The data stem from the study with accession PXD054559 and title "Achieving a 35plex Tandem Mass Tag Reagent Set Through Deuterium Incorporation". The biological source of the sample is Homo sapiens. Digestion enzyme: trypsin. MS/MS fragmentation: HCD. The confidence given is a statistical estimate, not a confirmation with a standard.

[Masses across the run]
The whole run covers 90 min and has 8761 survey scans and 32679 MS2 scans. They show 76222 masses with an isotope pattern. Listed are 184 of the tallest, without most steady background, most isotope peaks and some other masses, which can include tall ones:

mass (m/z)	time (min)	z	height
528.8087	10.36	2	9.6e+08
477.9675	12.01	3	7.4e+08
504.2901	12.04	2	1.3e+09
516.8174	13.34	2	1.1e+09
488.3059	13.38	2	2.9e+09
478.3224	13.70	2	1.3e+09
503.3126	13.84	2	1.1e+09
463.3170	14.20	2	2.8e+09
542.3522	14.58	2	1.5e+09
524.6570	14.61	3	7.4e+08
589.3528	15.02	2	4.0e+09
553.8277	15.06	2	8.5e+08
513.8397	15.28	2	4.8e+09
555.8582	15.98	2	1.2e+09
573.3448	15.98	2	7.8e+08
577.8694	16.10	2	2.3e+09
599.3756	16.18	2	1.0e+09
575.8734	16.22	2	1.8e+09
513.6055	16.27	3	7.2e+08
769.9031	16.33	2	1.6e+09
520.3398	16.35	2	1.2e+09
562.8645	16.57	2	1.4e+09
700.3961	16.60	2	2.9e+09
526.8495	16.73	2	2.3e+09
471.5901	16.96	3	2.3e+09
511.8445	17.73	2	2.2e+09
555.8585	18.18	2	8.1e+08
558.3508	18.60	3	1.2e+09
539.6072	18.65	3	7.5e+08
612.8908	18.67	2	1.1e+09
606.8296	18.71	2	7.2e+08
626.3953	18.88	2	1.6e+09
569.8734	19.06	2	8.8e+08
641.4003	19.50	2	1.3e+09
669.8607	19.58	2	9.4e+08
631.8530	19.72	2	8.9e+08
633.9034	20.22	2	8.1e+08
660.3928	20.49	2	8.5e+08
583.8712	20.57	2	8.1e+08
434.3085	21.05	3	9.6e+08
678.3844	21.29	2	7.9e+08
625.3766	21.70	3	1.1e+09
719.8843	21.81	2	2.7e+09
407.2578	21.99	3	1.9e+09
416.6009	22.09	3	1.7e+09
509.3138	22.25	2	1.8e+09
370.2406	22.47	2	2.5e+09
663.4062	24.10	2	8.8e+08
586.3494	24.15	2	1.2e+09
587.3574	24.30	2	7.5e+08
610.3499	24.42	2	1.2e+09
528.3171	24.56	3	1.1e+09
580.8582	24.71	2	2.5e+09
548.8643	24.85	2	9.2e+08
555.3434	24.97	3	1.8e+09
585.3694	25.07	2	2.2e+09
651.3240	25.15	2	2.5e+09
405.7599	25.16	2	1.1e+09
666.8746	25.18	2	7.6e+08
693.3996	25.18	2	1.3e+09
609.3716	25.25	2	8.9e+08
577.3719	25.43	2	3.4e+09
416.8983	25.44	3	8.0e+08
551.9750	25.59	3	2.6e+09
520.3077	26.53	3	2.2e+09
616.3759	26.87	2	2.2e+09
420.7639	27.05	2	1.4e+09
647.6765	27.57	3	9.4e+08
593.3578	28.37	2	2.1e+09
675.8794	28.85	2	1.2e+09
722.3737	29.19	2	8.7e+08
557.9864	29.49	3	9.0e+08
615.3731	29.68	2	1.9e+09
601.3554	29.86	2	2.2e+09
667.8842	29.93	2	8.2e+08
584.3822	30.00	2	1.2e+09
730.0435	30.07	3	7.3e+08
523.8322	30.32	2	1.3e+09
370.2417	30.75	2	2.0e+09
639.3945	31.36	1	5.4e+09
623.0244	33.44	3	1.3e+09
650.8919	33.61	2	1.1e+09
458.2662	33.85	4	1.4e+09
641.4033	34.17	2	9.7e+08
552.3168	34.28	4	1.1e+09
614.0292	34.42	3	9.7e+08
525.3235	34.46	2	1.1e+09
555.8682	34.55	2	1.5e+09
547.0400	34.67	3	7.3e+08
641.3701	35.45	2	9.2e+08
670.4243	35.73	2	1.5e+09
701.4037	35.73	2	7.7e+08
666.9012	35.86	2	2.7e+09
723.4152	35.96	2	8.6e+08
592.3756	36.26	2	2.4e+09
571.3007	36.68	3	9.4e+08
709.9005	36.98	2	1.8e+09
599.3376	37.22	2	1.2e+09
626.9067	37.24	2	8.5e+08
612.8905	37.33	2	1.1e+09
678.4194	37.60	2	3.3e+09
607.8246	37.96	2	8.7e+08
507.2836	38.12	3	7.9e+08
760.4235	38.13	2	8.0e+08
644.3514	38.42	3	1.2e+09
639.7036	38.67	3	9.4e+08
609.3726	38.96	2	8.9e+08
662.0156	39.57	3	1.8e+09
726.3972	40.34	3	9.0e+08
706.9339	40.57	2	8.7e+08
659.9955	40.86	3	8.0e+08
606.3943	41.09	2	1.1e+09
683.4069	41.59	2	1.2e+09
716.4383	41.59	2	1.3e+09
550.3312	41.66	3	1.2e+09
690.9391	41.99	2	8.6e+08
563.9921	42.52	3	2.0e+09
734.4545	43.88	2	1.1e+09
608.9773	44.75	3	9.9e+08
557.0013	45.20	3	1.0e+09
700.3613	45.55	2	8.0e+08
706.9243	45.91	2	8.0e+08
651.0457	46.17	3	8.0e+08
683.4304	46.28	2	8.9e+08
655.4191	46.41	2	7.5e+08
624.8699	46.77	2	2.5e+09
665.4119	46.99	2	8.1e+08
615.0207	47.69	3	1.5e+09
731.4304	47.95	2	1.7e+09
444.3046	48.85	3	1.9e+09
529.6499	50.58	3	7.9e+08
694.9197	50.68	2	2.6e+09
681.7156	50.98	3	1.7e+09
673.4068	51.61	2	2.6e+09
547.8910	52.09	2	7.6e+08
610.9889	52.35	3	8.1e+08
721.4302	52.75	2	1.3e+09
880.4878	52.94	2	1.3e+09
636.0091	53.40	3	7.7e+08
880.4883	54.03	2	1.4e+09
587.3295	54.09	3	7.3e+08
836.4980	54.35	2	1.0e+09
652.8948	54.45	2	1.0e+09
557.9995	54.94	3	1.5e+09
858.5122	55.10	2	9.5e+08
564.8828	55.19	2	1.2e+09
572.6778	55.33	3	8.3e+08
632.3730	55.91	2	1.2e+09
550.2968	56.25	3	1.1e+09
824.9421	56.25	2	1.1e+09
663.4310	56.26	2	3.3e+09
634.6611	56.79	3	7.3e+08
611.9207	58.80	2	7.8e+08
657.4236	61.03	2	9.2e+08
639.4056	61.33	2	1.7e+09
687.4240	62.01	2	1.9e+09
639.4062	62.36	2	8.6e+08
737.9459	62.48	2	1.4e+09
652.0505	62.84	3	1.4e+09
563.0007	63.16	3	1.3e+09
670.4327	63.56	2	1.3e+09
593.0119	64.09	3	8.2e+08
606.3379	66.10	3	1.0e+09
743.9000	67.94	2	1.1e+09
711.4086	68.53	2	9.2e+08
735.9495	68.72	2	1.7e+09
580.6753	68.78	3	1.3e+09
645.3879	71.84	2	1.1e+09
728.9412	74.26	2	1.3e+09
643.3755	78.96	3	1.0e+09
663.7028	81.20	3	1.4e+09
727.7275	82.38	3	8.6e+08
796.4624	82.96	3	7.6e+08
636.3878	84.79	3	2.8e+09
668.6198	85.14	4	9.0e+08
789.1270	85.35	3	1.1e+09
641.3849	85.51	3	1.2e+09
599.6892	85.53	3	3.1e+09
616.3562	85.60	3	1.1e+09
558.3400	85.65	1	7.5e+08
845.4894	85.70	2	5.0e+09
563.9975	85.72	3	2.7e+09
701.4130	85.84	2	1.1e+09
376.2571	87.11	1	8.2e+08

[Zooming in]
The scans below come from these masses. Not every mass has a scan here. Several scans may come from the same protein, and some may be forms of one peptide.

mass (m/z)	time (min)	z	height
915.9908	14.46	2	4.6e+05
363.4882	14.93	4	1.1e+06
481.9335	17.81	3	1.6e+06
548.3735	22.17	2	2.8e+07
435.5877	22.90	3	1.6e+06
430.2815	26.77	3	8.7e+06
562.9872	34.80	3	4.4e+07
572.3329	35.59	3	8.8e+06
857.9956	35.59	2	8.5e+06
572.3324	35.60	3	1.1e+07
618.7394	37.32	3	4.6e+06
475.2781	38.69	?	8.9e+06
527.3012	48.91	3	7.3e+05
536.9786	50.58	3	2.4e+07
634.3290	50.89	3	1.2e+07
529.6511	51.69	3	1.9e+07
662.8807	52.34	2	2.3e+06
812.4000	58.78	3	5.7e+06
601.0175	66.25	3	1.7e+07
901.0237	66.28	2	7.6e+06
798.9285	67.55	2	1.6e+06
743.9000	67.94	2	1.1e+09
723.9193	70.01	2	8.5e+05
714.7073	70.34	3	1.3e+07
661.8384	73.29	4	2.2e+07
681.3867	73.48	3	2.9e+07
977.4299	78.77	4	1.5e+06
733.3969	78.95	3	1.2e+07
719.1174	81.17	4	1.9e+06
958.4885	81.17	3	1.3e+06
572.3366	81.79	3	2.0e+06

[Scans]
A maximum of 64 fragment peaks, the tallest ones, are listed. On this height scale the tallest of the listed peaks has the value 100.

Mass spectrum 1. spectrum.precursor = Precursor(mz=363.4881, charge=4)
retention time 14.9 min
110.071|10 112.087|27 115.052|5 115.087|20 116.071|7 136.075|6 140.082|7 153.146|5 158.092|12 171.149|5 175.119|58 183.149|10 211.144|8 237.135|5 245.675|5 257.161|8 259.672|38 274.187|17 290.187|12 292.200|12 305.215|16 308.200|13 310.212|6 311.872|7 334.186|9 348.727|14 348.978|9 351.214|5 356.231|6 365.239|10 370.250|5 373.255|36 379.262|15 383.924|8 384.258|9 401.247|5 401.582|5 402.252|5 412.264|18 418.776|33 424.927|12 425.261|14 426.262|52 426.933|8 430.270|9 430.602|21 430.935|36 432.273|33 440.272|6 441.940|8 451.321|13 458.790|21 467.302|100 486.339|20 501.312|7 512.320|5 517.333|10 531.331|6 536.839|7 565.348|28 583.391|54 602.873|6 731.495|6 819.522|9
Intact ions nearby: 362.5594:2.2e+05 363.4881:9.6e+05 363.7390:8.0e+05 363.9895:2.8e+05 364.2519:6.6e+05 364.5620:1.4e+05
Interpreted peaks:
y1: 175.12
y2: 274.19
y3: 373.26
y4: 486.34
y5: 583.39
y5^2: 292.20
y6^2: 370.25
y7^2: 418.78
y8^2: 467.30
y8^3: 311.87
b2^2: 259.67
b3^2: 308.20
b5^3: 290.19
y1-17: 158.09
y2-17: 257.16
y3-17: 356.23
y7-17: 819.52
y8-17^2: 458.79
y9-17^2: 536.84
b2-17: 501.31
b5-17^2: 426.26
b7-17^2: 531.33
int(PL-28): 183.15
int(PL): 211.14
int(PLV): 310.21
int(RPP): 351.21
imm R-17: 112.09
intact tag: 305.22
Hits:
* [TMTpro]-GRPPRPLVVR | 0.99
Protein: Prostate tumor-overexpressed gene 1 protein (PTOV1, Q86YD1)

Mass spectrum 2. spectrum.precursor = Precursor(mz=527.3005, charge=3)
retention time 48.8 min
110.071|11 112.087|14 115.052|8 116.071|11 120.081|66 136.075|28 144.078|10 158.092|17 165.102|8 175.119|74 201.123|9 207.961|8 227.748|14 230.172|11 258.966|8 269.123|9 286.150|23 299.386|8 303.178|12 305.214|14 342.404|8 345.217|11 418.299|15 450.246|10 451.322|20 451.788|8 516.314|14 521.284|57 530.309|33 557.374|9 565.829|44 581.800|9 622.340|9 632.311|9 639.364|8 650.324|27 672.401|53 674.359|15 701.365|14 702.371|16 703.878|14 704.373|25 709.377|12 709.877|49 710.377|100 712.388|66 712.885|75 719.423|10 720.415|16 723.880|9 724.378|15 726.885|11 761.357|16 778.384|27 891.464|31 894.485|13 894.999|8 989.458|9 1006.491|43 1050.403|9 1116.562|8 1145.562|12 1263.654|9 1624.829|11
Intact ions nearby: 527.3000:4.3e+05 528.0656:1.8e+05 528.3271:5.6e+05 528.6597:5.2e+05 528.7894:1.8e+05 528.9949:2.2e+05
Interpreted peaks:
y1: 175.12
y2: 303.18
y3: 450.25
y4: 521.28
y5: 650.32
y6: 778.38
y7: 891.46
y8: 1006.49
y9^2: 581.80
b1: 418.30
b3^2: 345.22
b6^2: 530.31
b7^2: 565.83
b8^2: 639.36
y1-17: 158.09
y2-17: 286.15
y5-18: 632.31
y6-17: 761.36
y9-17: 1145.56
b2-17: 557.37
b3-17: 672.40
imm R-17: 112.09
imm F: 120.08
intact tag: 305.21
Hits:
* [TMTpro]-LRDLQEAFQR | 0.99
Protein: Charged multivesicular body protein 7 (CHMP7, Q8WUX9)

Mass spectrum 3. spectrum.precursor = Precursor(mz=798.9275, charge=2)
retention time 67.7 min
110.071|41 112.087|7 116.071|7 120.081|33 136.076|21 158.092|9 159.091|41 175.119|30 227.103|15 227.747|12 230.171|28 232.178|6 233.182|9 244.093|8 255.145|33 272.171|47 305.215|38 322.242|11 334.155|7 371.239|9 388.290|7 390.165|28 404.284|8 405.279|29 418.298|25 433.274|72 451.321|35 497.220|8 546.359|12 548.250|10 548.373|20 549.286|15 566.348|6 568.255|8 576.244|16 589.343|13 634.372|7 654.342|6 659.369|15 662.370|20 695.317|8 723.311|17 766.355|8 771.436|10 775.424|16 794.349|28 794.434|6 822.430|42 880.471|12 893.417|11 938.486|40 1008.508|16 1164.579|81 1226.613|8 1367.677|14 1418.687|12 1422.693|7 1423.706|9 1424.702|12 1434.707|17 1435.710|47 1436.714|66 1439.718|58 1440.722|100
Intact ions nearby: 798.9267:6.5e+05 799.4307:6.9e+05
Interpreted peaks:
y1: 175.12
y2: 272.17
y3: 371.24
y5: 589.34
y6: 775.42
y7: 938.49
y9: 1164.58
b1: 433.27
b3: 659.37
b4: 822.43
b5: 1008.51
b7: 1226.61
y1-17: 158.09
y2-17: 255.15
a1: 405.28
a4: 794.43
int(PEY): 390.17
int(YWF): 497.22
int(YWFA): 568.26
int(PEYW): 576.24
int(PEYWF): 723.31
int(PEYWFA): 794.35
imm R-17: 112.09
imm F: 120.08
imm Y: 136.08
imm W: 159.09
intact tag: 305.22
Hits:
* [TMTpro]-QPEYWFAVPR | 0.99
Protein: Nuclear receptor coactivator 7 (NCOA7, Q8NI08)

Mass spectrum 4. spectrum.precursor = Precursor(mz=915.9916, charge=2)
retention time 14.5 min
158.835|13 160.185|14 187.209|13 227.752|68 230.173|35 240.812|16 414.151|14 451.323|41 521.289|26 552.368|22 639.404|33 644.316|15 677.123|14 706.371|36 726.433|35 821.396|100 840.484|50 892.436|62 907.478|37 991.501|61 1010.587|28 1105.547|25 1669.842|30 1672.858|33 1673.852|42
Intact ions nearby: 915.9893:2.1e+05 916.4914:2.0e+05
Interpreted peaks:
y1: 451.32
y2: 552.37
y3: 639.40
y4: 726.43
y5: 840.48
y7: 1010.59
b2: 521.29
b4: 706.37
b5: 821.40
b6: 892.44
b7: 991.50
b8: 1105.55
parent-17^2: 907.48
Hits:
* [TMTpro]-SEANDAVNSSTK[TMTpro] | 0.99
Protein: Protein CASC3 (CASC3, O15234)

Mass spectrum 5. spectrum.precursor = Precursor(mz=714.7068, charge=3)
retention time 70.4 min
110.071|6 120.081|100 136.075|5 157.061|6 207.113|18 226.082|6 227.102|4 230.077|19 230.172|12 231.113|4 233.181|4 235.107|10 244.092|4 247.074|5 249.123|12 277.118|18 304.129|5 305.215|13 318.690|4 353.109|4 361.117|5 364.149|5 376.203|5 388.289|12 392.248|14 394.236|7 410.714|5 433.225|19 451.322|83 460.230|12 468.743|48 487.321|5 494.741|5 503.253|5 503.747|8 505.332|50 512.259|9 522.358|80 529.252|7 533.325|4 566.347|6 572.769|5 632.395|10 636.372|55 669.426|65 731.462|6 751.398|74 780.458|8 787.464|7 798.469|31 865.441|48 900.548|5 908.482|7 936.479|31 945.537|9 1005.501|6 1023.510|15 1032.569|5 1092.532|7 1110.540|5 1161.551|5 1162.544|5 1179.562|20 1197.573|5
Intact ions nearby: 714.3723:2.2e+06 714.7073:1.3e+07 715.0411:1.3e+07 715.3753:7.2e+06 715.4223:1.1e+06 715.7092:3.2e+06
Interpreted peaks:
y1: 451.32
y2: 522.36
y3: 669.43
y4: 798.47
y5: 945.54
y6: 1032.57
b1: 392.25
b2: 505.33
b3: 636.37
b4: 751.40
b5: 865.44
b6: 936.48
b7: 1023.51
b8: 1110.54
b9: 1197.57
y4-18: 780.46
b2-18: 487.32
b7-18: 1005.50
b8-18: 1092.53
b9-18: 1179.56
a6: 908.48
int(SF-28): 207.11
int(DN): 230.08
int(SF): 235.11
int(MD): 247.07
int(FE-28): 249.12
int(FE): 277.12
int(MDN): 361.12
int(SFE): 364.15
imm F: 120.08
intact tag: 305.22
Hits:
* [TMTpro]-SLMDNASSSFEFAK[TMTpro] | 0.99
Protein: Intraflagellar transport protein 56 (IFT56, A0AVF1)

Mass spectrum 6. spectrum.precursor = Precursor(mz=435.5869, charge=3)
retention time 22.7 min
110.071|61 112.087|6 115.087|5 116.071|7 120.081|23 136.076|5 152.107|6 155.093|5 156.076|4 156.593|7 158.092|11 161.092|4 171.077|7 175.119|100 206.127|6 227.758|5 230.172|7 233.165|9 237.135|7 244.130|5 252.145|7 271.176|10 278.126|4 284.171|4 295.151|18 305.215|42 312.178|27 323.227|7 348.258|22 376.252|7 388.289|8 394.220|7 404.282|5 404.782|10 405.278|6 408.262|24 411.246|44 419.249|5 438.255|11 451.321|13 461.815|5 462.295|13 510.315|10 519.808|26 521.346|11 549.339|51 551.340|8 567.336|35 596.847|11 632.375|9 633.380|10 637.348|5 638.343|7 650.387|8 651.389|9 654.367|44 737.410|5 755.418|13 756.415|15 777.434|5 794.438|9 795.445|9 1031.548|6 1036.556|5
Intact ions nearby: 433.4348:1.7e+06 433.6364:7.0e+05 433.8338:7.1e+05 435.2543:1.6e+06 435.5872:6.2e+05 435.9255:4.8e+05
Interpreted peaks:
y1: 175.12
y2: 312.18
y2^2: 156.59
y3: 411.25
y3^2: 206.13
y4: 510.32
y5: 567.34
y5^2: 284.17
y6: 654.37
y7: 755.42
b2: 549.34
b3: 650.39
b5: 794.44
y1-17: 158.09
y2-17: 295.15
y3-17: 394.22
y6-17: 637.35
b3-18: 632.38
a1: 408.26
a2: 521.35
int(VH): 237.14
int(SGV): 244.13
imm H: 110.07
imm R-17: 112.09
intact tag: 305.22
b3-18+i: 633.38
b3+i: 651.39
y7+i: 756.42
b5+i: 795.45
Hits:
* [TMTpro]-MLTSGVVHR isolated at M+1 | 0.99
Protein: Pre-mRNA-splicing factor ATP-dependent RNA helicase PRP16 (DHX38, Q92620)

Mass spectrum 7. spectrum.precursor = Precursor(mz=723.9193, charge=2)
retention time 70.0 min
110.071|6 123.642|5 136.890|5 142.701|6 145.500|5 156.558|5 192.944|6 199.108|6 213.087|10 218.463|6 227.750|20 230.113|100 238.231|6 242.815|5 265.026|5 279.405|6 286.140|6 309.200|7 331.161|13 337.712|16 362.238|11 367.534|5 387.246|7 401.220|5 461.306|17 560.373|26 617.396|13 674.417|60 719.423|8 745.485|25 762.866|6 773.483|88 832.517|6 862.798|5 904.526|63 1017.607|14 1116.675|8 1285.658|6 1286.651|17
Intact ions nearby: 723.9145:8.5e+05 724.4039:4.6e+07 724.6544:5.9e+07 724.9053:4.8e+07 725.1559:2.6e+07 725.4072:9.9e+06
Interpreted peaks:
y2: 230.11
y3: 331.16
b1: 362.24
b2: 461.31
b3: 560.37
b4: 617.40
b5: 674.42
b6: 773.48
b7: 904.53
b8: 1017.61
b9: 1116.68
y2-17: 213.09
a6: 745.49
int(TP): 199.11
int(GVMI): 401.22
Hits:
* [TMTpro]-GVVGGVMIVTPN | 0.99
Protein: Nuclear receptor coactivator 7 (NCOA7, Q8NI08)

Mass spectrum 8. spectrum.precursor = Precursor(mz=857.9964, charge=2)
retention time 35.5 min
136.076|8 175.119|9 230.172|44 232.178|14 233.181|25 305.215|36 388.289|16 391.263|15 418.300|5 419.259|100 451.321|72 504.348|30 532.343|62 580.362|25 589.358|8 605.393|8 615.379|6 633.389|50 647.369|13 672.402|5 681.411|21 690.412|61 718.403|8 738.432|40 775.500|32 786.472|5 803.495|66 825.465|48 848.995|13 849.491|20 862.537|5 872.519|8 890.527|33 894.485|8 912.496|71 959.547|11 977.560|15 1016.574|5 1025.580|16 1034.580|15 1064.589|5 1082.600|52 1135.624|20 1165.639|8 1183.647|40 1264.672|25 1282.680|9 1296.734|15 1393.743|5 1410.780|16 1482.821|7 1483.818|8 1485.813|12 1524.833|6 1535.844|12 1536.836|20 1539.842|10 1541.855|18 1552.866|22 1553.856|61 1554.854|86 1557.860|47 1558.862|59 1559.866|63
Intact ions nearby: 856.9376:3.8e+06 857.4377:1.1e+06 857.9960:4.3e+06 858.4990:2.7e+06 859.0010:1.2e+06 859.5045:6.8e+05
Interpreted peaks:
y1: 451.32
y2: 580.36
y3: 681.41
y4: 738.43
y5: 825.47
y6: 912.50
y7: 1025.58
y8: 1082.60
y9: 1183.65
y10: 1296.73
b1: 419.26
b2: 532.34
b3: 633.39
b4: 690.41
b5: 803.50
b6: 890.53
b7: 977.56
b8: 1034.58
b9: 1135.62
b10: 1264.67
y6-18: 894.49
y8-18: 1064.59
y9-18: 1165.64
b3-18: 615.38
b4-18: 672.40
b5-17: 786.47
b6-18: 872.52
b7-18: 959.55
b8-18: 1016.57
a1: 391.26
a2: 504.35
a3: 605.39
a5: 775.50
a6: 862.54
parent-18^2: 849.00
intact tag: 305.22
parent-18^2+i: 849.49
Hits:
* [TMTpro]-NLTGLSSGTEK[TMTpro] | 0.99
Protein: DNA-directed RNA polymerase II subunit GRINL1A (POLR2M, P0CAP2)

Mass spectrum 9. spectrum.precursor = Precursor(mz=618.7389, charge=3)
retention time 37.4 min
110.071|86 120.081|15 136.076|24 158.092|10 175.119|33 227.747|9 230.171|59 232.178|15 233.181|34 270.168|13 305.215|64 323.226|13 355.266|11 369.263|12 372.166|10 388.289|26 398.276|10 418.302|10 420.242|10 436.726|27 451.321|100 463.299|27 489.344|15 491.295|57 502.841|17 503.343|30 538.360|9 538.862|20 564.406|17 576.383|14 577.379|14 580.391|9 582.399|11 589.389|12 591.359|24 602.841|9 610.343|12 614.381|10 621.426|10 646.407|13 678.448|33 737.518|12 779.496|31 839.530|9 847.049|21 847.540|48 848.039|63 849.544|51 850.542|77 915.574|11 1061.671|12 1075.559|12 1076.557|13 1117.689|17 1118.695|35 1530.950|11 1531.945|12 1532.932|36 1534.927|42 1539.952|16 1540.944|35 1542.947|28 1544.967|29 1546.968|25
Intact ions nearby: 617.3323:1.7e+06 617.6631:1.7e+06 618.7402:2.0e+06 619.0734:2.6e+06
Interpreted peaks: nothing assigned
Hits: no reliable match

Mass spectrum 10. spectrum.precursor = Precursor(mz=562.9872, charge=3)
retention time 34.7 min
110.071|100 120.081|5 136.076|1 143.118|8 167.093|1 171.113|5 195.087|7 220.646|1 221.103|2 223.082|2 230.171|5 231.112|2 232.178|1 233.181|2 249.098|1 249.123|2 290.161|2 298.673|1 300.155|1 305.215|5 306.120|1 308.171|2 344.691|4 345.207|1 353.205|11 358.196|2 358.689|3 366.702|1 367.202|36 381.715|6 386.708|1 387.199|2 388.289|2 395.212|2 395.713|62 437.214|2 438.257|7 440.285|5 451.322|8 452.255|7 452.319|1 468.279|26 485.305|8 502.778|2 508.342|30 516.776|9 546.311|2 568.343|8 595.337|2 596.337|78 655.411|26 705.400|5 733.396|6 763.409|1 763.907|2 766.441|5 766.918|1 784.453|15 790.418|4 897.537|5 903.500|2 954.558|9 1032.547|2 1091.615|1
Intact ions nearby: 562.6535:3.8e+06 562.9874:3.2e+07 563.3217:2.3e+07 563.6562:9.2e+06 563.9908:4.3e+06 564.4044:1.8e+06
Interpreted peaks:
y1: 451.32
y2: 508.34
y3: 655.41
y4: 784.45
y5: 897.54
y6: 954.56
y7: 1091.62
y7^2: 546.31
b1: 468.28
b2: 596.34
b3: 733.40
b3^2: 367.20
b4: 790.42
b4^2: 395.71
b5: 903.50
b5^2: 452.26
b6: 1032.55
b6^2: 516.78
y4-18: 766.44
b3-18^2: 358.20
b3-17^2: 358.69
b4-18^2: 386.71
b4-17^2: 387.20
a1: 440.29
a2: 568.34
a3: 705.40
int(GL-28): 143.12
int(HG-28): 167.09
int(GL): 171.11
int(HG): 195.09
int(GLE): 300.16
int(HGL): 308.17
int(HGLE): 437.21
imm H: 110.07
imm F: 120.08
imm Y: 136.08
intact tag: 305.22
Hits:
* [TMTpro]-YQHGLEFGK[TMTpro] | 0.99
Protein: N-alpha-acetyltransferase 25, NatB auxiliary subunit (NAA25, Q14CX7)

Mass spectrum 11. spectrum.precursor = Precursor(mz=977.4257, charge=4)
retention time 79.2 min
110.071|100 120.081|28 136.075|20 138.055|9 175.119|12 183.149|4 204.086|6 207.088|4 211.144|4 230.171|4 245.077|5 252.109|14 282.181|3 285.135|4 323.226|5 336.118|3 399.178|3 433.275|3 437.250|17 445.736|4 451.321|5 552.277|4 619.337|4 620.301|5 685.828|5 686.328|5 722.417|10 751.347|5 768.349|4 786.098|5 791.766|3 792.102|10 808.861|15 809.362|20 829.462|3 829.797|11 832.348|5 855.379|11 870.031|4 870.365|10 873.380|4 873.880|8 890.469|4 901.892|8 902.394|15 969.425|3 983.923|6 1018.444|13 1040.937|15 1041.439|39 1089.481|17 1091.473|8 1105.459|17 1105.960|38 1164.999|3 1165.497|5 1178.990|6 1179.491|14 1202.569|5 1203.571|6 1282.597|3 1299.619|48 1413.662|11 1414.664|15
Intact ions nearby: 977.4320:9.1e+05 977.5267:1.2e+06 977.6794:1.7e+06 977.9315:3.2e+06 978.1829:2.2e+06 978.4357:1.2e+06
Interpreted peaks:
y1: 175.12
y3: 437.25
y4: 552.28
y6: 768.35
y7: 855.38
y8: 1018.44
y9: 1089.48
y10: 1202.57
y11: 1299.62
y12: 1413.66
b1: 433.28
b3: 619.34
b5: 890.47
b5^2: 445.74
b7^2: 620.30
b8^2: 685.83
b9^2: 751.35
b10^2: 808.86
b11^2: 873.38
b12^2: 901.89
b14^2: 1040.94
b15^2: 1105.46
b16^2: 1178.99
b18^3: 870.03
y11-17: 1282.60
int(PL-28): 183.15
int(PL): 211.14
int(DE): 245.08
int(HN): 252.11
int(PLA): 282.18
int(FH): 285.14
int(GYD): 336.12
int(FHN): 399.18
imm H: 110.07
imm F: 120.08
imm Y: 136.08
b8^2+i: 686.33
b10^2+i: 809.36
b18^3+i: 870.37
b12^2+i: 902.39
b15^2+i: 1105.96
b16^2+i: 1179.49
y10+i: 1203.57
y12+i: 1414.66
Hits:
* [TMTpro]-QADRDWYMMDEGYDEFHNPLAYSSEDYVR | 0.99
Protein: Pre-mRNA-splicing factor ATP-dependent RNA helicase PRP16 (DHX38, Q92620)

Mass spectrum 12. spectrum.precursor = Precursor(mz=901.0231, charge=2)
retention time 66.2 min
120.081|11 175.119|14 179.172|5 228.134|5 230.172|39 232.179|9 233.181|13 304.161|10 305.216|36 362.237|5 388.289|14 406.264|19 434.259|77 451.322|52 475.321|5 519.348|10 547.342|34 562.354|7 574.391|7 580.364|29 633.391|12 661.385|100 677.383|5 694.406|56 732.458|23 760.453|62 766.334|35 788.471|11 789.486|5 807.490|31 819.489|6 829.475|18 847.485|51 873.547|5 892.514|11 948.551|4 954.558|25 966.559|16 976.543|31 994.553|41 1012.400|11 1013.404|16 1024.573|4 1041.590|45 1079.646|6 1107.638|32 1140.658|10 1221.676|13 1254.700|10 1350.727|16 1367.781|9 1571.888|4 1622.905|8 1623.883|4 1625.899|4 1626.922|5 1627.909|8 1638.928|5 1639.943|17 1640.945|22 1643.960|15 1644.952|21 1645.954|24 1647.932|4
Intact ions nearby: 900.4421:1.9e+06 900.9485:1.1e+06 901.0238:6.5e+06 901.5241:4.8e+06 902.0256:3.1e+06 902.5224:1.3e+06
Interpreted peaks:
y1: 451.32
y2: 580.36
y3: 694.41
y4: 807.49
y5: 954.56
y6: 1041.59
y7: 1140.66
y8: 1254.70
y9: 1367.78
b1: 434.26
b2: 547.34
b3: 661.39
b4: 760.45
b5: 847.49
b6: 994.55
b7: 1107.64
b8: 1221.68
b9: 1350.73
y2-18: 562.35
y3-17: 677.38
y4-18: 789.49
y6-17: 1024.57
b5-18: 829.48
b6-18: 976.54
a1: 406.26
a2: 519.35
a3: 633.39
a4: 732.46
a5: 819.49
a6: 966.56
a7: 1079.65
parent-17^2: 892.51
int(LN): 228.13
imm F: 120.08
intact tag: 305.22
Hits:
* [TMTpro]-ELNVSFINEK[TMTpro] | 0.99
Protein: Choline-phosphate cytidylyltransferase A (PCYT1A, P49585) (or a close relative)

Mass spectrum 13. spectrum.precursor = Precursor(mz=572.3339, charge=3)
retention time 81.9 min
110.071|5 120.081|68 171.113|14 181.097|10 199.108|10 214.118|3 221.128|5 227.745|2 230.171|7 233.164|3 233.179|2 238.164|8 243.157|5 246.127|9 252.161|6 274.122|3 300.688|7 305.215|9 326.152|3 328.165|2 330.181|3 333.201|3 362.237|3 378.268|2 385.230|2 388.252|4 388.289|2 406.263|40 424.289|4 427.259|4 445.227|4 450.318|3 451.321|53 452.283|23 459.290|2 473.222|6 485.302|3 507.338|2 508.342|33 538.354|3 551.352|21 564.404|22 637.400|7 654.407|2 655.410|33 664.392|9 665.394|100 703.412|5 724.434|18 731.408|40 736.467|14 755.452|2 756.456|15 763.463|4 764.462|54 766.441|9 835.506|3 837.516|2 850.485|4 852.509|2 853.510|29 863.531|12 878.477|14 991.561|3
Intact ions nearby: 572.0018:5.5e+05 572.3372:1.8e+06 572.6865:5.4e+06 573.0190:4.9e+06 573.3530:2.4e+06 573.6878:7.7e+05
Interpreted peaks:
y1: 451.32
y2: 564.40
y3: 724.43
y4: 837.52
b1: 406.26
b4: 731.41
b5: 878.48
b6: 991.56
b2-18: 485.30
a1: 378.27
a4: 703.41
a5: 850.49
int(PPM): 326.15
int(PPMF): 473.22
imm F: 120.08
intact tag: 305.22
Hits:
* [TMTpro]-TPPMFLC[Carbamidomethyl]IK[TMTpro] | 0.99
Protein: Nuclear receptor coactivator 7 (NCOA7, Q8NI08)
Probable second peptide in the scan: [TMTpro]-FVNVVPTFGK[TMTpro] (3+, m/z 572.68): y2 508.34, b2 551.35, y3 655.41, b3 665.39, y4 756.46, b4 764.46, y5 853.51, b5 863.53

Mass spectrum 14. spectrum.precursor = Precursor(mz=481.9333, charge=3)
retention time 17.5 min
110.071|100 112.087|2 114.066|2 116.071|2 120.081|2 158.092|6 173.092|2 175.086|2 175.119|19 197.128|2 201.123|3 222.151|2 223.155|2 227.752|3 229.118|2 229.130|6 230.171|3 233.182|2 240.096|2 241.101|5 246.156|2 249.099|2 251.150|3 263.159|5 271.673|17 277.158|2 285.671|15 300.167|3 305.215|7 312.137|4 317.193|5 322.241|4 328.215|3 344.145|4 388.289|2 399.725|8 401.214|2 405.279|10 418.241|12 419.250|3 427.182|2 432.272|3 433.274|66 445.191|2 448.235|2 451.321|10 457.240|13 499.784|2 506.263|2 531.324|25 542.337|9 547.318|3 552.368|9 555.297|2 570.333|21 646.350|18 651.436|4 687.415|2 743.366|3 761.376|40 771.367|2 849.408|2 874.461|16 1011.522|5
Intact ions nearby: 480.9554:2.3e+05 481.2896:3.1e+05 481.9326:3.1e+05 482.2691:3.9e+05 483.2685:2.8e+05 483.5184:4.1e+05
Interpreted peaks:
y1: 175.12
y2: 246.16
y3: 317.19
y4: 418.24
y5: 531.32
y6: 646.35
y7: 761.38
y8: 874.46
y9: 1011.52
y9^2: 506.26
b1: 433.27
b2: 570.33
b2^2: 285.67
b4^2: 399.73
b5^2: 457.24
y1-17: 158.09
y2-17: 229.13
y3-17: 300.17
y4-17: 401.21
y7-18: 743.37
b2-17^2: 277.16
b5-18^2: 448.24
b7-18^2: 555.30
a1: 405.28
a2: 542.34
int(TA): 173.09
int(LD-28): 201.12
int(HL-28): 223.16
int(LD): 229.12
int(HL): 251.15
int(LDD): 344.15
int(DDIT): 445.19
imm H: 110.07
imm R-17: 112.09
intact tag: 305.22
Hits:
* [TMTpro]-QHLDDITAAR | 0.99
Protein: DNA-directed RNA polymerase II subunit GRINL1A (POLR2M, P0CAP2)

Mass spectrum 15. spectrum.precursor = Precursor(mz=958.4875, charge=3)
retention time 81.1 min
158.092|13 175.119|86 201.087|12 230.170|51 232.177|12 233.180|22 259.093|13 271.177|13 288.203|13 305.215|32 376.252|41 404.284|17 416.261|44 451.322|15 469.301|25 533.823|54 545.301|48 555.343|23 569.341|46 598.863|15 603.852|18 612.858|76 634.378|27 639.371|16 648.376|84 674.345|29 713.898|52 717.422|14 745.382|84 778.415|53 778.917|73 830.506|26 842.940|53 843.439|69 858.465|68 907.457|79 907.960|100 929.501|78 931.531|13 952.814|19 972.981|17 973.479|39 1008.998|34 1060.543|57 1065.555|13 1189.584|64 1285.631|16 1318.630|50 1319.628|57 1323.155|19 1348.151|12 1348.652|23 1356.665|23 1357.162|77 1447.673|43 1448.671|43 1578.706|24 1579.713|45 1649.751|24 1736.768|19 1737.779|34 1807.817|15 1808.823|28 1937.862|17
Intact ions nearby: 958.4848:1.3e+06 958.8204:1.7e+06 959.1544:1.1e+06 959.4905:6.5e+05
Interpreted peaks:
y1: 175.12
y2: 288.20
y3: 416.26
y4: 545.30
y5: 674.35
y6: 745.38
y7: 858.47
y8: 929.50
y9: 1060.54
y10: 1189.58
y11: 1318.63
y12: 1447.67
y13: 1578.71
y14: 1649.75
y15: 1736.77
y16: 1807.82
b1: 376.25
b3^2: 469.30
b4^2: 533.82
b5^2: 569.34
b6^2: 612.86
b7^2: 648.38
b8^2: 713.90
b9^2: 778.42
b10^2: 842.94
b11^2: 907.46
b12^2: 972.98
y1-17: 158.09
y2-17: 271.18
b6-18^2: 603.85
b7-18^2: 639.37
parent-17^3: 952.81
int(EA): 201.09
int(EE): 259.09
intact tag: 305.22
b9^2+i: 778.92
b10^2+i: 843.44
b11^2+i: 907.96
b12^2+i: 973.48
y11+i: 1319.63
y12+i: 1448.67
y13+i: 1579.71
y15+i: 1737.78
y16+i: 1808.82
Hits:
* [TMTpro]-AK[TMTpro]EEASAMEEEMALAEEQLR | 0.99
Protein: Pre-mRNA-splicing factor ATP-dependent RNA helicase PRP16 (DHX38, Q92620)

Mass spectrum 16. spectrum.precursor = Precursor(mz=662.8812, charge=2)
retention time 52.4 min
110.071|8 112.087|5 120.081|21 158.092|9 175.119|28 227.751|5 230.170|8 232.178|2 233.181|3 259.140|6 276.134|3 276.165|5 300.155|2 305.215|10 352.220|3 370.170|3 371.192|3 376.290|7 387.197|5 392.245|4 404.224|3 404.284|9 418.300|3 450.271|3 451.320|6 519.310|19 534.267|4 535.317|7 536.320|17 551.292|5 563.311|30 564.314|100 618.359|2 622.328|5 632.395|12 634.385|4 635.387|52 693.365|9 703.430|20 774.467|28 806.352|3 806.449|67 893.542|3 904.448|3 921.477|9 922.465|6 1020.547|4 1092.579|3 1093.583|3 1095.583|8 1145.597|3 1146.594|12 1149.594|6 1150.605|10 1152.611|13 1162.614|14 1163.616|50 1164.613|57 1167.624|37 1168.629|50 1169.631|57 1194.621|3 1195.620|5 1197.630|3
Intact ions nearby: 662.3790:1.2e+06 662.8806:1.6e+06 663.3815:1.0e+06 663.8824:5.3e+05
Interpreted peaks:
y1: 175.12
y2: 276.17
y3: 404.22
y4: 551.29
y5: 622.33
y6: 693.37
y7: 806.45
y8: 921.48
b1: 404.28
b2: 519.31
b3: 632.40
b4: 703.43
b5: 774.47
y1-17: 158.09
y2-17: 259.14
y3-17: 387.20
y4-17: 534.27
y8-17: 904.45
a1: 376.29
int(DLA): 300.16
int(DLAA): 371.19
imm R-17: 112.09
imm F: 120.08
intact tag: 305.22
Hits:
* [TMTpro]-VDLAAFQTR | 0.99
Protein: mRNA export factor GLE1 (GLE1, Q53GS7)

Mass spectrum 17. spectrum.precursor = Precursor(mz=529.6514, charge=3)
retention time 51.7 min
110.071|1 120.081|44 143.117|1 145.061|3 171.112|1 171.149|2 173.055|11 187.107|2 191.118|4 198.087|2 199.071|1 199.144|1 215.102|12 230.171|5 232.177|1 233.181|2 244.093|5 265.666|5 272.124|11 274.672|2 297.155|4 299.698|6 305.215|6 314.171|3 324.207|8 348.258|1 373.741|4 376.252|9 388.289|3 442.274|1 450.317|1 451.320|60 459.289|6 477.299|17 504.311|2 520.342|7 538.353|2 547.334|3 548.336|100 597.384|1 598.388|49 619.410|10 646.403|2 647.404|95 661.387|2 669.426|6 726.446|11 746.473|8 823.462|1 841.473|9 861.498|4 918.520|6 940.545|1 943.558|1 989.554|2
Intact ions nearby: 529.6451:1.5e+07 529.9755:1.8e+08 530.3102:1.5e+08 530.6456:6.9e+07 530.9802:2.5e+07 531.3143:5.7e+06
Interpreted peaks:
y1: 451.32
y2: 598.39
y2^2: 299.70
y3: 669.43
y4: 726.45
y5: 841.47
y6: 940.55
b1: 376.25
b2: 477.30
b3: 548.34
b4: 647.40
b5: 746.47
b6: 861.50
b7: 918.52
b8: 989.55
y5-18: 823.46
b2-18: 459.29
a1: 348.26
a3: 520.34
a4: 619.41
int(AV-28): 143.12
int(DG-28): 145.06
int(AV): 171.11
int(VV-28): 171.15
int(DG): 173.06
int(VD-28): 187.11
int(VV): 199.14
int(VD): 215.10
int(DGA): 244.09
int(VDG): 272.12
int(VVD): 314.17
imm F: 120.08
intact tag: 305.22
Hits:
* [TMTpro]-ATAVVDGAFK[TMTpro] | 0.99
Protein: Peroxiredoxin-2 (PRDX2, P32119)

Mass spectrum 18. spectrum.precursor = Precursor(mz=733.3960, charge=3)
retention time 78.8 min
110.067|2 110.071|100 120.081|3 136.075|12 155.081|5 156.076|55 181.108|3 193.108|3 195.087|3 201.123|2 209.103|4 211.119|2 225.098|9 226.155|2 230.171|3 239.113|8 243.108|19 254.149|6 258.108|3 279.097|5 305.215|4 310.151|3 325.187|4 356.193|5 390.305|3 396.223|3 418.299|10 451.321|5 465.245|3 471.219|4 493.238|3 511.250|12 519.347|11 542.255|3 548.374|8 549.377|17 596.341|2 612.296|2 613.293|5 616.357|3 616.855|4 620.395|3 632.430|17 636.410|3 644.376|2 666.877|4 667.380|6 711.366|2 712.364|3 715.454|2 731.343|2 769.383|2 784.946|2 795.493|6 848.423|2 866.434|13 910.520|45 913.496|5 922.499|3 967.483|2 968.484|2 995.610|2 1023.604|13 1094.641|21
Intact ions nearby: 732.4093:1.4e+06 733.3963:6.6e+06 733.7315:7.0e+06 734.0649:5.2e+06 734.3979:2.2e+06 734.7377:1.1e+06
Interpreted peaks:
y1: 156.08
y2: 243.11
y3: 356.19
y4: 471.22
y5: 542.26
y6: 613.29
y7: 712.36
y8: 769.38
y9: 866.43
y10: 967.48
b1: 418.30
b2: 519.35
b3: 632.43
b4: 795.49
b5: 910.52
b6: 1023.60
b7: 1094.64
b8^2: 616.36
b9^2: 666.88
y2-18: 225.10
y9-18: 848.42
a1: 390.31
a6: 995.61
int(PG): 155.08
int(AH-28): 181.11
int(LS): 201.12
int(AH): 209.10
int(HT-28): 211.12
int(HT): 239.11
int(PGV): 254.15
int(AAD): 258.11
int(YD): 279.10
int(AHT): 310.15
int(PGVA): 325.19
int(PGVAA): 396.22
int(PGVAAD): 511.25
imm H: 110.07
imm Y: 136.08
intact tag: 305.22
b8^2+i: 616.86
b9^2+i: 667.38
y10+i: 968.48
Hits:
* [TMTpro]-LTLYDIAHTPGVAADLSH | 0.99
Protein: Malate dehydrogenase, mitochondrial (MDH2, P40926)

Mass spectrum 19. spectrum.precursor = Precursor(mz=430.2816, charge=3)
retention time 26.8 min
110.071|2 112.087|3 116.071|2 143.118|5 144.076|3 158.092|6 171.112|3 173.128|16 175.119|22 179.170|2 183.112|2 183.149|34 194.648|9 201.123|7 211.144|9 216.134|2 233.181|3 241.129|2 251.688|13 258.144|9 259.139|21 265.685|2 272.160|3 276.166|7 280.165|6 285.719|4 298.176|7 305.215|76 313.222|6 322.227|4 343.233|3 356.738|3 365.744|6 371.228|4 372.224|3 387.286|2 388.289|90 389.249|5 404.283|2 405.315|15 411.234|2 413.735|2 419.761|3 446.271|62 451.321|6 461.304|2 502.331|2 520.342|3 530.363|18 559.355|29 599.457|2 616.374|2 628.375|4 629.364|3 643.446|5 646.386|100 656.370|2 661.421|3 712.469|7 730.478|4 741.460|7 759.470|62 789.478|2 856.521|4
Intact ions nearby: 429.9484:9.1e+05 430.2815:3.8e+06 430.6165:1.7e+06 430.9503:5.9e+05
Interpreted peaks:
y1: 175.12
y2: 276.17
y3: 389.25
y4: 446.27
y5: 559.36
y6: 646.39
y6^3: 216.13
y7: 759.47
y8: 856.52
b2: 530.36
b2^2: 265.69
b3: 643.45
b3^2: 322.23
b4: 730.48
b4^2: 365.74
y1-17: 158.09
y2-17: 259.14
y3-17: 372.22
y6-18: 628.38
y6-17: 629.36
y7-18: 741.46
y8-18^2: 419.76
b3-18^2: 313.22
b4-18: 712.47
b4-18^2: 356.74
a1: 405.32
int(LG-28): 143.12
int(LG): 171.11
int(LS-28): 173.13
int(LS-18): 183.11
int(PL-28): 183.15
int(LS): 201.12
int(PL): 211.14
int(SLG): 258.14
int(GIT): 272.16
int(PLS-18): 280.17
int(PLS): 298.18
int(LSLG): 371.23
imm R-17: 112.09
intact tag: 305.22
Hits:
* K[TMTpro]PLSLGITR | 0.98
Protein: NACHT, LRR and PYD domains-containing protein 2 (NLRP2, Q9NX02)

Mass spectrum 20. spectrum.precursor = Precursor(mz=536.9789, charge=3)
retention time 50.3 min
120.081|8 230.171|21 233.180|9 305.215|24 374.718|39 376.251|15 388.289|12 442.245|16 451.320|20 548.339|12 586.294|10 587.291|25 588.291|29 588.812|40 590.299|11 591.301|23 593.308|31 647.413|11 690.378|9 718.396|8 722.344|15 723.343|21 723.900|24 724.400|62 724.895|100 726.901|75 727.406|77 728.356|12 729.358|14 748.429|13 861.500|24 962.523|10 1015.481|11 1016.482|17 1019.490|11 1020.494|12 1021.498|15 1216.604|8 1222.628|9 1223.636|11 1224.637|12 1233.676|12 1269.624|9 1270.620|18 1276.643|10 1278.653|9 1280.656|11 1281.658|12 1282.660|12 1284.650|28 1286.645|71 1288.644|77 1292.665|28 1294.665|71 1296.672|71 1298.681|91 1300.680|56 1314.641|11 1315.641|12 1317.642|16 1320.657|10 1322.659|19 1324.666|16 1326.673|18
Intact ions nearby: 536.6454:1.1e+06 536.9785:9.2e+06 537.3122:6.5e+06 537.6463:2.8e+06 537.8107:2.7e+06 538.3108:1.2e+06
Interpreted peaks: nothing assigned
Hits: none found

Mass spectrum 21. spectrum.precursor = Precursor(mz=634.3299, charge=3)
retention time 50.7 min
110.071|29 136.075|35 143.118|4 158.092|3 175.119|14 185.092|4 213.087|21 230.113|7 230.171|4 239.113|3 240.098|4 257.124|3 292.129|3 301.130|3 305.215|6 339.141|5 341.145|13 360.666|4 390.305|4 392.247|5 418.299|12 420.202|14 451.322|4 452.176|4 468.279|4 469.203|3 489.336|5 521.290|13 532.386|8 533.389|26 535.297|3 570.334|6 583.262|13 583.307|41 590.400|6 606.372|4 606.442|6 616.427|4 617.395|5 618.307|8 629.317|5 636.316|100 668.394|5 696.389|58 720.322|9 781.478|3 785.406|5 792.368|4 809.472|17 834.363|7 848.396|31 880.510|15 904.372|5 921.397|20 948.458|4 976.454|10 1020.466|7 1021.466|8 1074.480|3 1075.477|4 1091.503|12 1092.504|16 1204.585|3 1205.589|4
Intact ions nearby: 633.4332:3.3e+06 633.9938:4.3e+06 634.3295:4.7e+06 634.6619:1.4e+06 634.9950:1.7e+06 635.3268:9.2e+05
Interpreted peaks:
y1: 175.12
y4: 420.20
y5: 583.26
y6: 720.32
y6^2: 360.67
y7: 834.36
y8: 921.40
y9: 1020.47
y10: 1091.50
y11: 1204.59
b1: 468.28
b2: 583.31
b3: 696.39
b4: 809.47
b5: 880.51
y1-17: 158.09
y8-17: 904.37
y10-17: 1074.48
a3: 668.39
a4: 781.48
int(HY): 301.13
int(SNH): 339.14
imm H: 110.07
imm Y: 136.08
intact tag: 305.22
y9+i: 1021.47
y10-17+i: 1075.48
y10+i: 1092.50
y11+i: 1205.59
Hits:
* [TMTpro]-YDLIAVSNHYGGMR isolated at M+1 | 0.99
Protein: Ubiquitin carboxyl-terminal hydrolase 11 (USP11, P51784)

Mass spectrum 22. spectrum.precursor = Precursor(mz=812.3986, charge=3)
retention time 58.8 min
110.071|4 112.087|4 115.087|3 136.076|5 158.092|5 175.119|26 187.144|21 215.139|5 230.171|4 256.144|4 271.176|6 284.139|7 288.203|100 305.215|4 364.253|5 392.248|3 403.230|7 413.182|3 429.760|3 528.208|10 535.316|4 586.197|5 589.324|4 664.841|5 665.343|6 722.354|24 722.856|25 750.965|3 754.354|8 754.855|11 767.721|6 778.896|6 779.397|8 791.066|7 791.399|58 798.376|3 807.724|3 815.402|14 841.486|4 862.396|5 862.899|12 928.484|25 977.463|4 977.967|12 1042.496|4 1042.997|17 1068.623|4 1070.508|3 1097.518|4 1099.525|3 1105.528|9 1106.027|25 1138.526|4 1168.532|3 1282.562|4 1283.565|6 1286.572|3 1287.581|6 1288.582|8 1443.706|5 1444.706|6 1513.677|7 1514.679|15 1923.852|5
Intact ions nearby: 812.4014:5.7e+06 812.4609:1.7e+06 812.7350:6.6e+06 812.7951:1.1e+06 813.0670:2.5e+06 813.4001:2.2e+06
Interpreted peaks:
y1: 175.12
y2: 288.20
y3: 403.23
y6: 815.40
y7: 928.48
y10: 1287.58
y12: 1513.68
b1: 392.25
b10^2: 754.35
y1-17: 158.09
y2-17: 271.18
y6-17: 798.38
b3-64: 589.32
b10-64: 1443.71
a1: 364.25
parent-64^3: 791.07
int(PWE): 413.18
int(PWED): 528.21
int(PEEDD): 586.20
imm R-17: 112.09
intact tag: 305.22
b10^2+i: 754.86
y10+i: 1288.58
b10-64+i: 1444.71
Hits:
* [TMTpro]-SM[Oxidation]NLRPEEDDIPWEDLR | 0.99
Protein: N-alpha-acetyltransferase 25, NatB auxiliary subunit (NAA25, Q14CX7)

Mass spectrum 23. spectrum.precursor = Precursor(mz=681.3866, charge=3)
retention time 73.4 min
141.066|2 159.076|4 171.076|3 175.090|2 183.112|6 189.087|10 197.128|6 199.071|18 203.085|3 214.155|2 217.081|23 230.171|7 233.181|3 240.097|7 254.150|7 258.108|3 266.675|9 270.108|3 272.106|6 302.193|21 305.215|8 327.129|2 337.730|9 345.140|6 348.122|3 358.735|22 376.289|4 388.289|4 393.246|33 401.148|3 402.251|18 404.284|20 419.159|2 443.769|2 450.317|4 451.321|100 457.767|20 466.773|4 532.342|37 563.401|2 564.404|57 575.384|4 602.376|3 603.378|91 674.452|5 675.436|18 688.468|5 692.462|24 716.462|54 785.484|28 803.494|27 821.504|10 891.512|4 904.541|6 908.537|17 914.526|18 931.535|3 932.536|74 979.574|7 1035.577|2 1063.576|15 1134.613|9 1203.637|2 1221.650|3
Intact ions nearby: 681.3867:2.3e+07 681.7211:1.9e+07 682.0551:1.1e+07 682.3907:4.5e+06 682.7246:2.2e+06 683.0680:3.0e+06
Interpreted peaks:
y1: 451.32
y2: 564.40
y3: 692.46
y4: 821.50
y5: 908.54
y6: 979.57
b1: 404.28
b2: 532.34
b3: 603.38
b4: 716.46
b5: 803.49
b6: 932.54
b7: 1063.58
b8: 1134.61
b9: 1221.65
y3-18: 674.45
y3-17: 675.44
y4-18^2: 402.25
y5-17: 891.51
b5-18: 785.48
b6-18: 914.53
b9-18: 1203.64
a1: 376.29
a3: 575.38
a4: 688.47
a6: 904.54
a7: 1035.58
int(AS-18): 141.07
int(AS): 159.08
int(MA-28): 175.09
int(SE-28): 189.09
int(SE-18): 199.07
int(MA): 203.09
int(SE): 217.08
int(EQ-18): 240.10
int(EQ): 258.11
int(SEQ-18): 327.13
int(SEQ): 345.14
int(SEM): 348.12
int(SEMA): 419.16
intact tag: 305.22
Hits:
* [TMTpro]-VQALSEMASEQLK[TMTpro] | 0.99
Protein: mRNA export factor GLE1 (GLE1, Q53GS7)

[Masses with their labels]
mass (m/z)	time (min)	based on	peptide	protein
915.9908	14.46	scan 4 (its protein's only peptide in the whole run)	[TMTpro]-SEANDAVNSSTK[TMTpro]	CASC3 (rests on one peptide)
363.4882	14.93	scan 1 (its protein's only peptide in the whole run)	[TMTpro]-GRPPRPLVVR	PTOV1 (rests on one peptide)
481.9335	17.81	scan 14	[TMTpro]-QHLDDITAAR	POLR2M
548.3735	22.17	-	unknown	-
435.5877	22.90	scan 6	[TMTpro]-MLTSGVVHR isolated at M+1	DHX38
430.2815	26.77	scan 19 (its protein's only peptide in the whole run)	K[TMTpro]PLSLGITR	NLRP2 (rests on one peptide)
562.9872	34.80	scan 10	[TMTpro]-YQHGLEFGK[TMTpro]	NAA25
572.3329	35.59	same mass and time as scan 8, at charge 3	[TMTpro]-NLTGLSSGTEK[TMTpro]	POLR2M
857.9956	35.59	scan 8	[TMTpro]-NLTGLSSGTEK[TMTpro]	POLR2M
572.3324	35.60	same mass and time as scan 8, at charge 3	[TMTpro]-NLTGLSSGTEK[TMTpro]	POLR2M
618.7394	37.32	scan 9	unknown	-
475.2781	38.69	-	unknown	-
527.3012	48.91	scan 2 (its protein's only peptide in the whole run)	[TMTpro]-LRDLQEAFQR	CHMP7 (rests on one peptide)
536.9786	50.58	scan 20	unknown	-
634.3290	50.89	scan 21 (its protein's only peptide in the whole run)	[TMTpro]-YDLIAVSNHYGGMR isolated at M+1	USP11 (rests on one peptide)
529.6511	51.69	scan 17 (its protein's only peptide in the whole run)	[TMTpro]-ATAVVDGAFK[TMTpro]	PRDX2 (rests on one peptide)
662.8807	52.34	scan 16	[TMTpro]-VDLAAFQTR	GLE1
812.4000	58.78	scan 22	[TMTpro]-SM[Oxidation]NLRPEEDDIPWEDLR	NAA25
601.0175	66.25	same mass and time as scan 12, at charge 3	[TMTpro]-ELNVSFINEK[TMTpro]	PCYT1A (or a close relative)
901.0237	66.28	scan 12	[TMTpro]-ELNVSFINEK[TMTpro]	PCYT1A (or a close relative)
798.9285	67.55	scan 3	[TMTpro]-QPEYWFAVPR	NCOA7
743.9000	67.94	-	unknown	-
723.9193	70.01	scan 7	[TMTpro]-GVVGGVMIVTPN	NCOA7
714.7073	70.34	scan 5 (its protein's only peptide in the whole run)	[TMTpro]-SLMDNASSSFEFAK[TMTpro]	IFT56 (rests on one peptide)
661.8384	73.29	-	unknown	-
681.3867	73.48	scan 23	[TMTpro]-VQALSEMASEQLK[TMTpro]	GLE1
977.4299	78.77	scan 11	[TMTpro]-QADRDWYMMDEGYDEFHNPLAYSSEDYVR	DHX38
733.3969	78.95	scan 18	[TMTpro]-LTLYDIAHTPGVAADLSH	MDH2
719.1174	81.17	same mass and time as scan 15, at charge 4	[TMTpro]-AK[TMTpro]EEASAMEEEMALAEEQLR	DHX38
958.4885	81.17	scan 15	[TMTpro]-AK[TMTpro]EEASAMEEEMALAEEQLR	DHX38
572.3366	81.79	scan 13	[TMTpro]-TPPMFLC[Carbamidomethyl]IK[TMTpro]	NCOA7

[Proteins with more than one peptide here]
- Scans 3, 7 and 13: 3 peptides of Nuclear receptor coactivator 7 (NCOA7, Q8NI08). These scans cover residues 234-245, 654-662 and 688-697 of its 942 residues.
- Scans 6, 11 and 15: 3 peptides of Pre-mRNA-splicing factor ATP-dependent RNA helicase PRP16 (DHX38, Q92620). These scans cover residues 321-349, 382-390 and 1165-1184 of its 1227 residues.
- Scans 8 and 14: 2 peptides of DNA-directed RNA polymerase II subunit GRINL1A (POLR2M, P0CAP2). These scans cover residues 217-227 and 283-292 of its 368 residues.
- Scans 10 and 22: 2 peptides of N-alpha-acetyltransferase 25, NatB auxiliary subunit (NAA25, Q14CX7). These scans cover residues 446-454 and 637-653 of its 972 residues.
- Scans 16 and 23: 2 peptides of mRNA export factor GLE1 (GLE1, Q53GS7). These scans cover residues 158-170 and 274-282 of its 698 residues.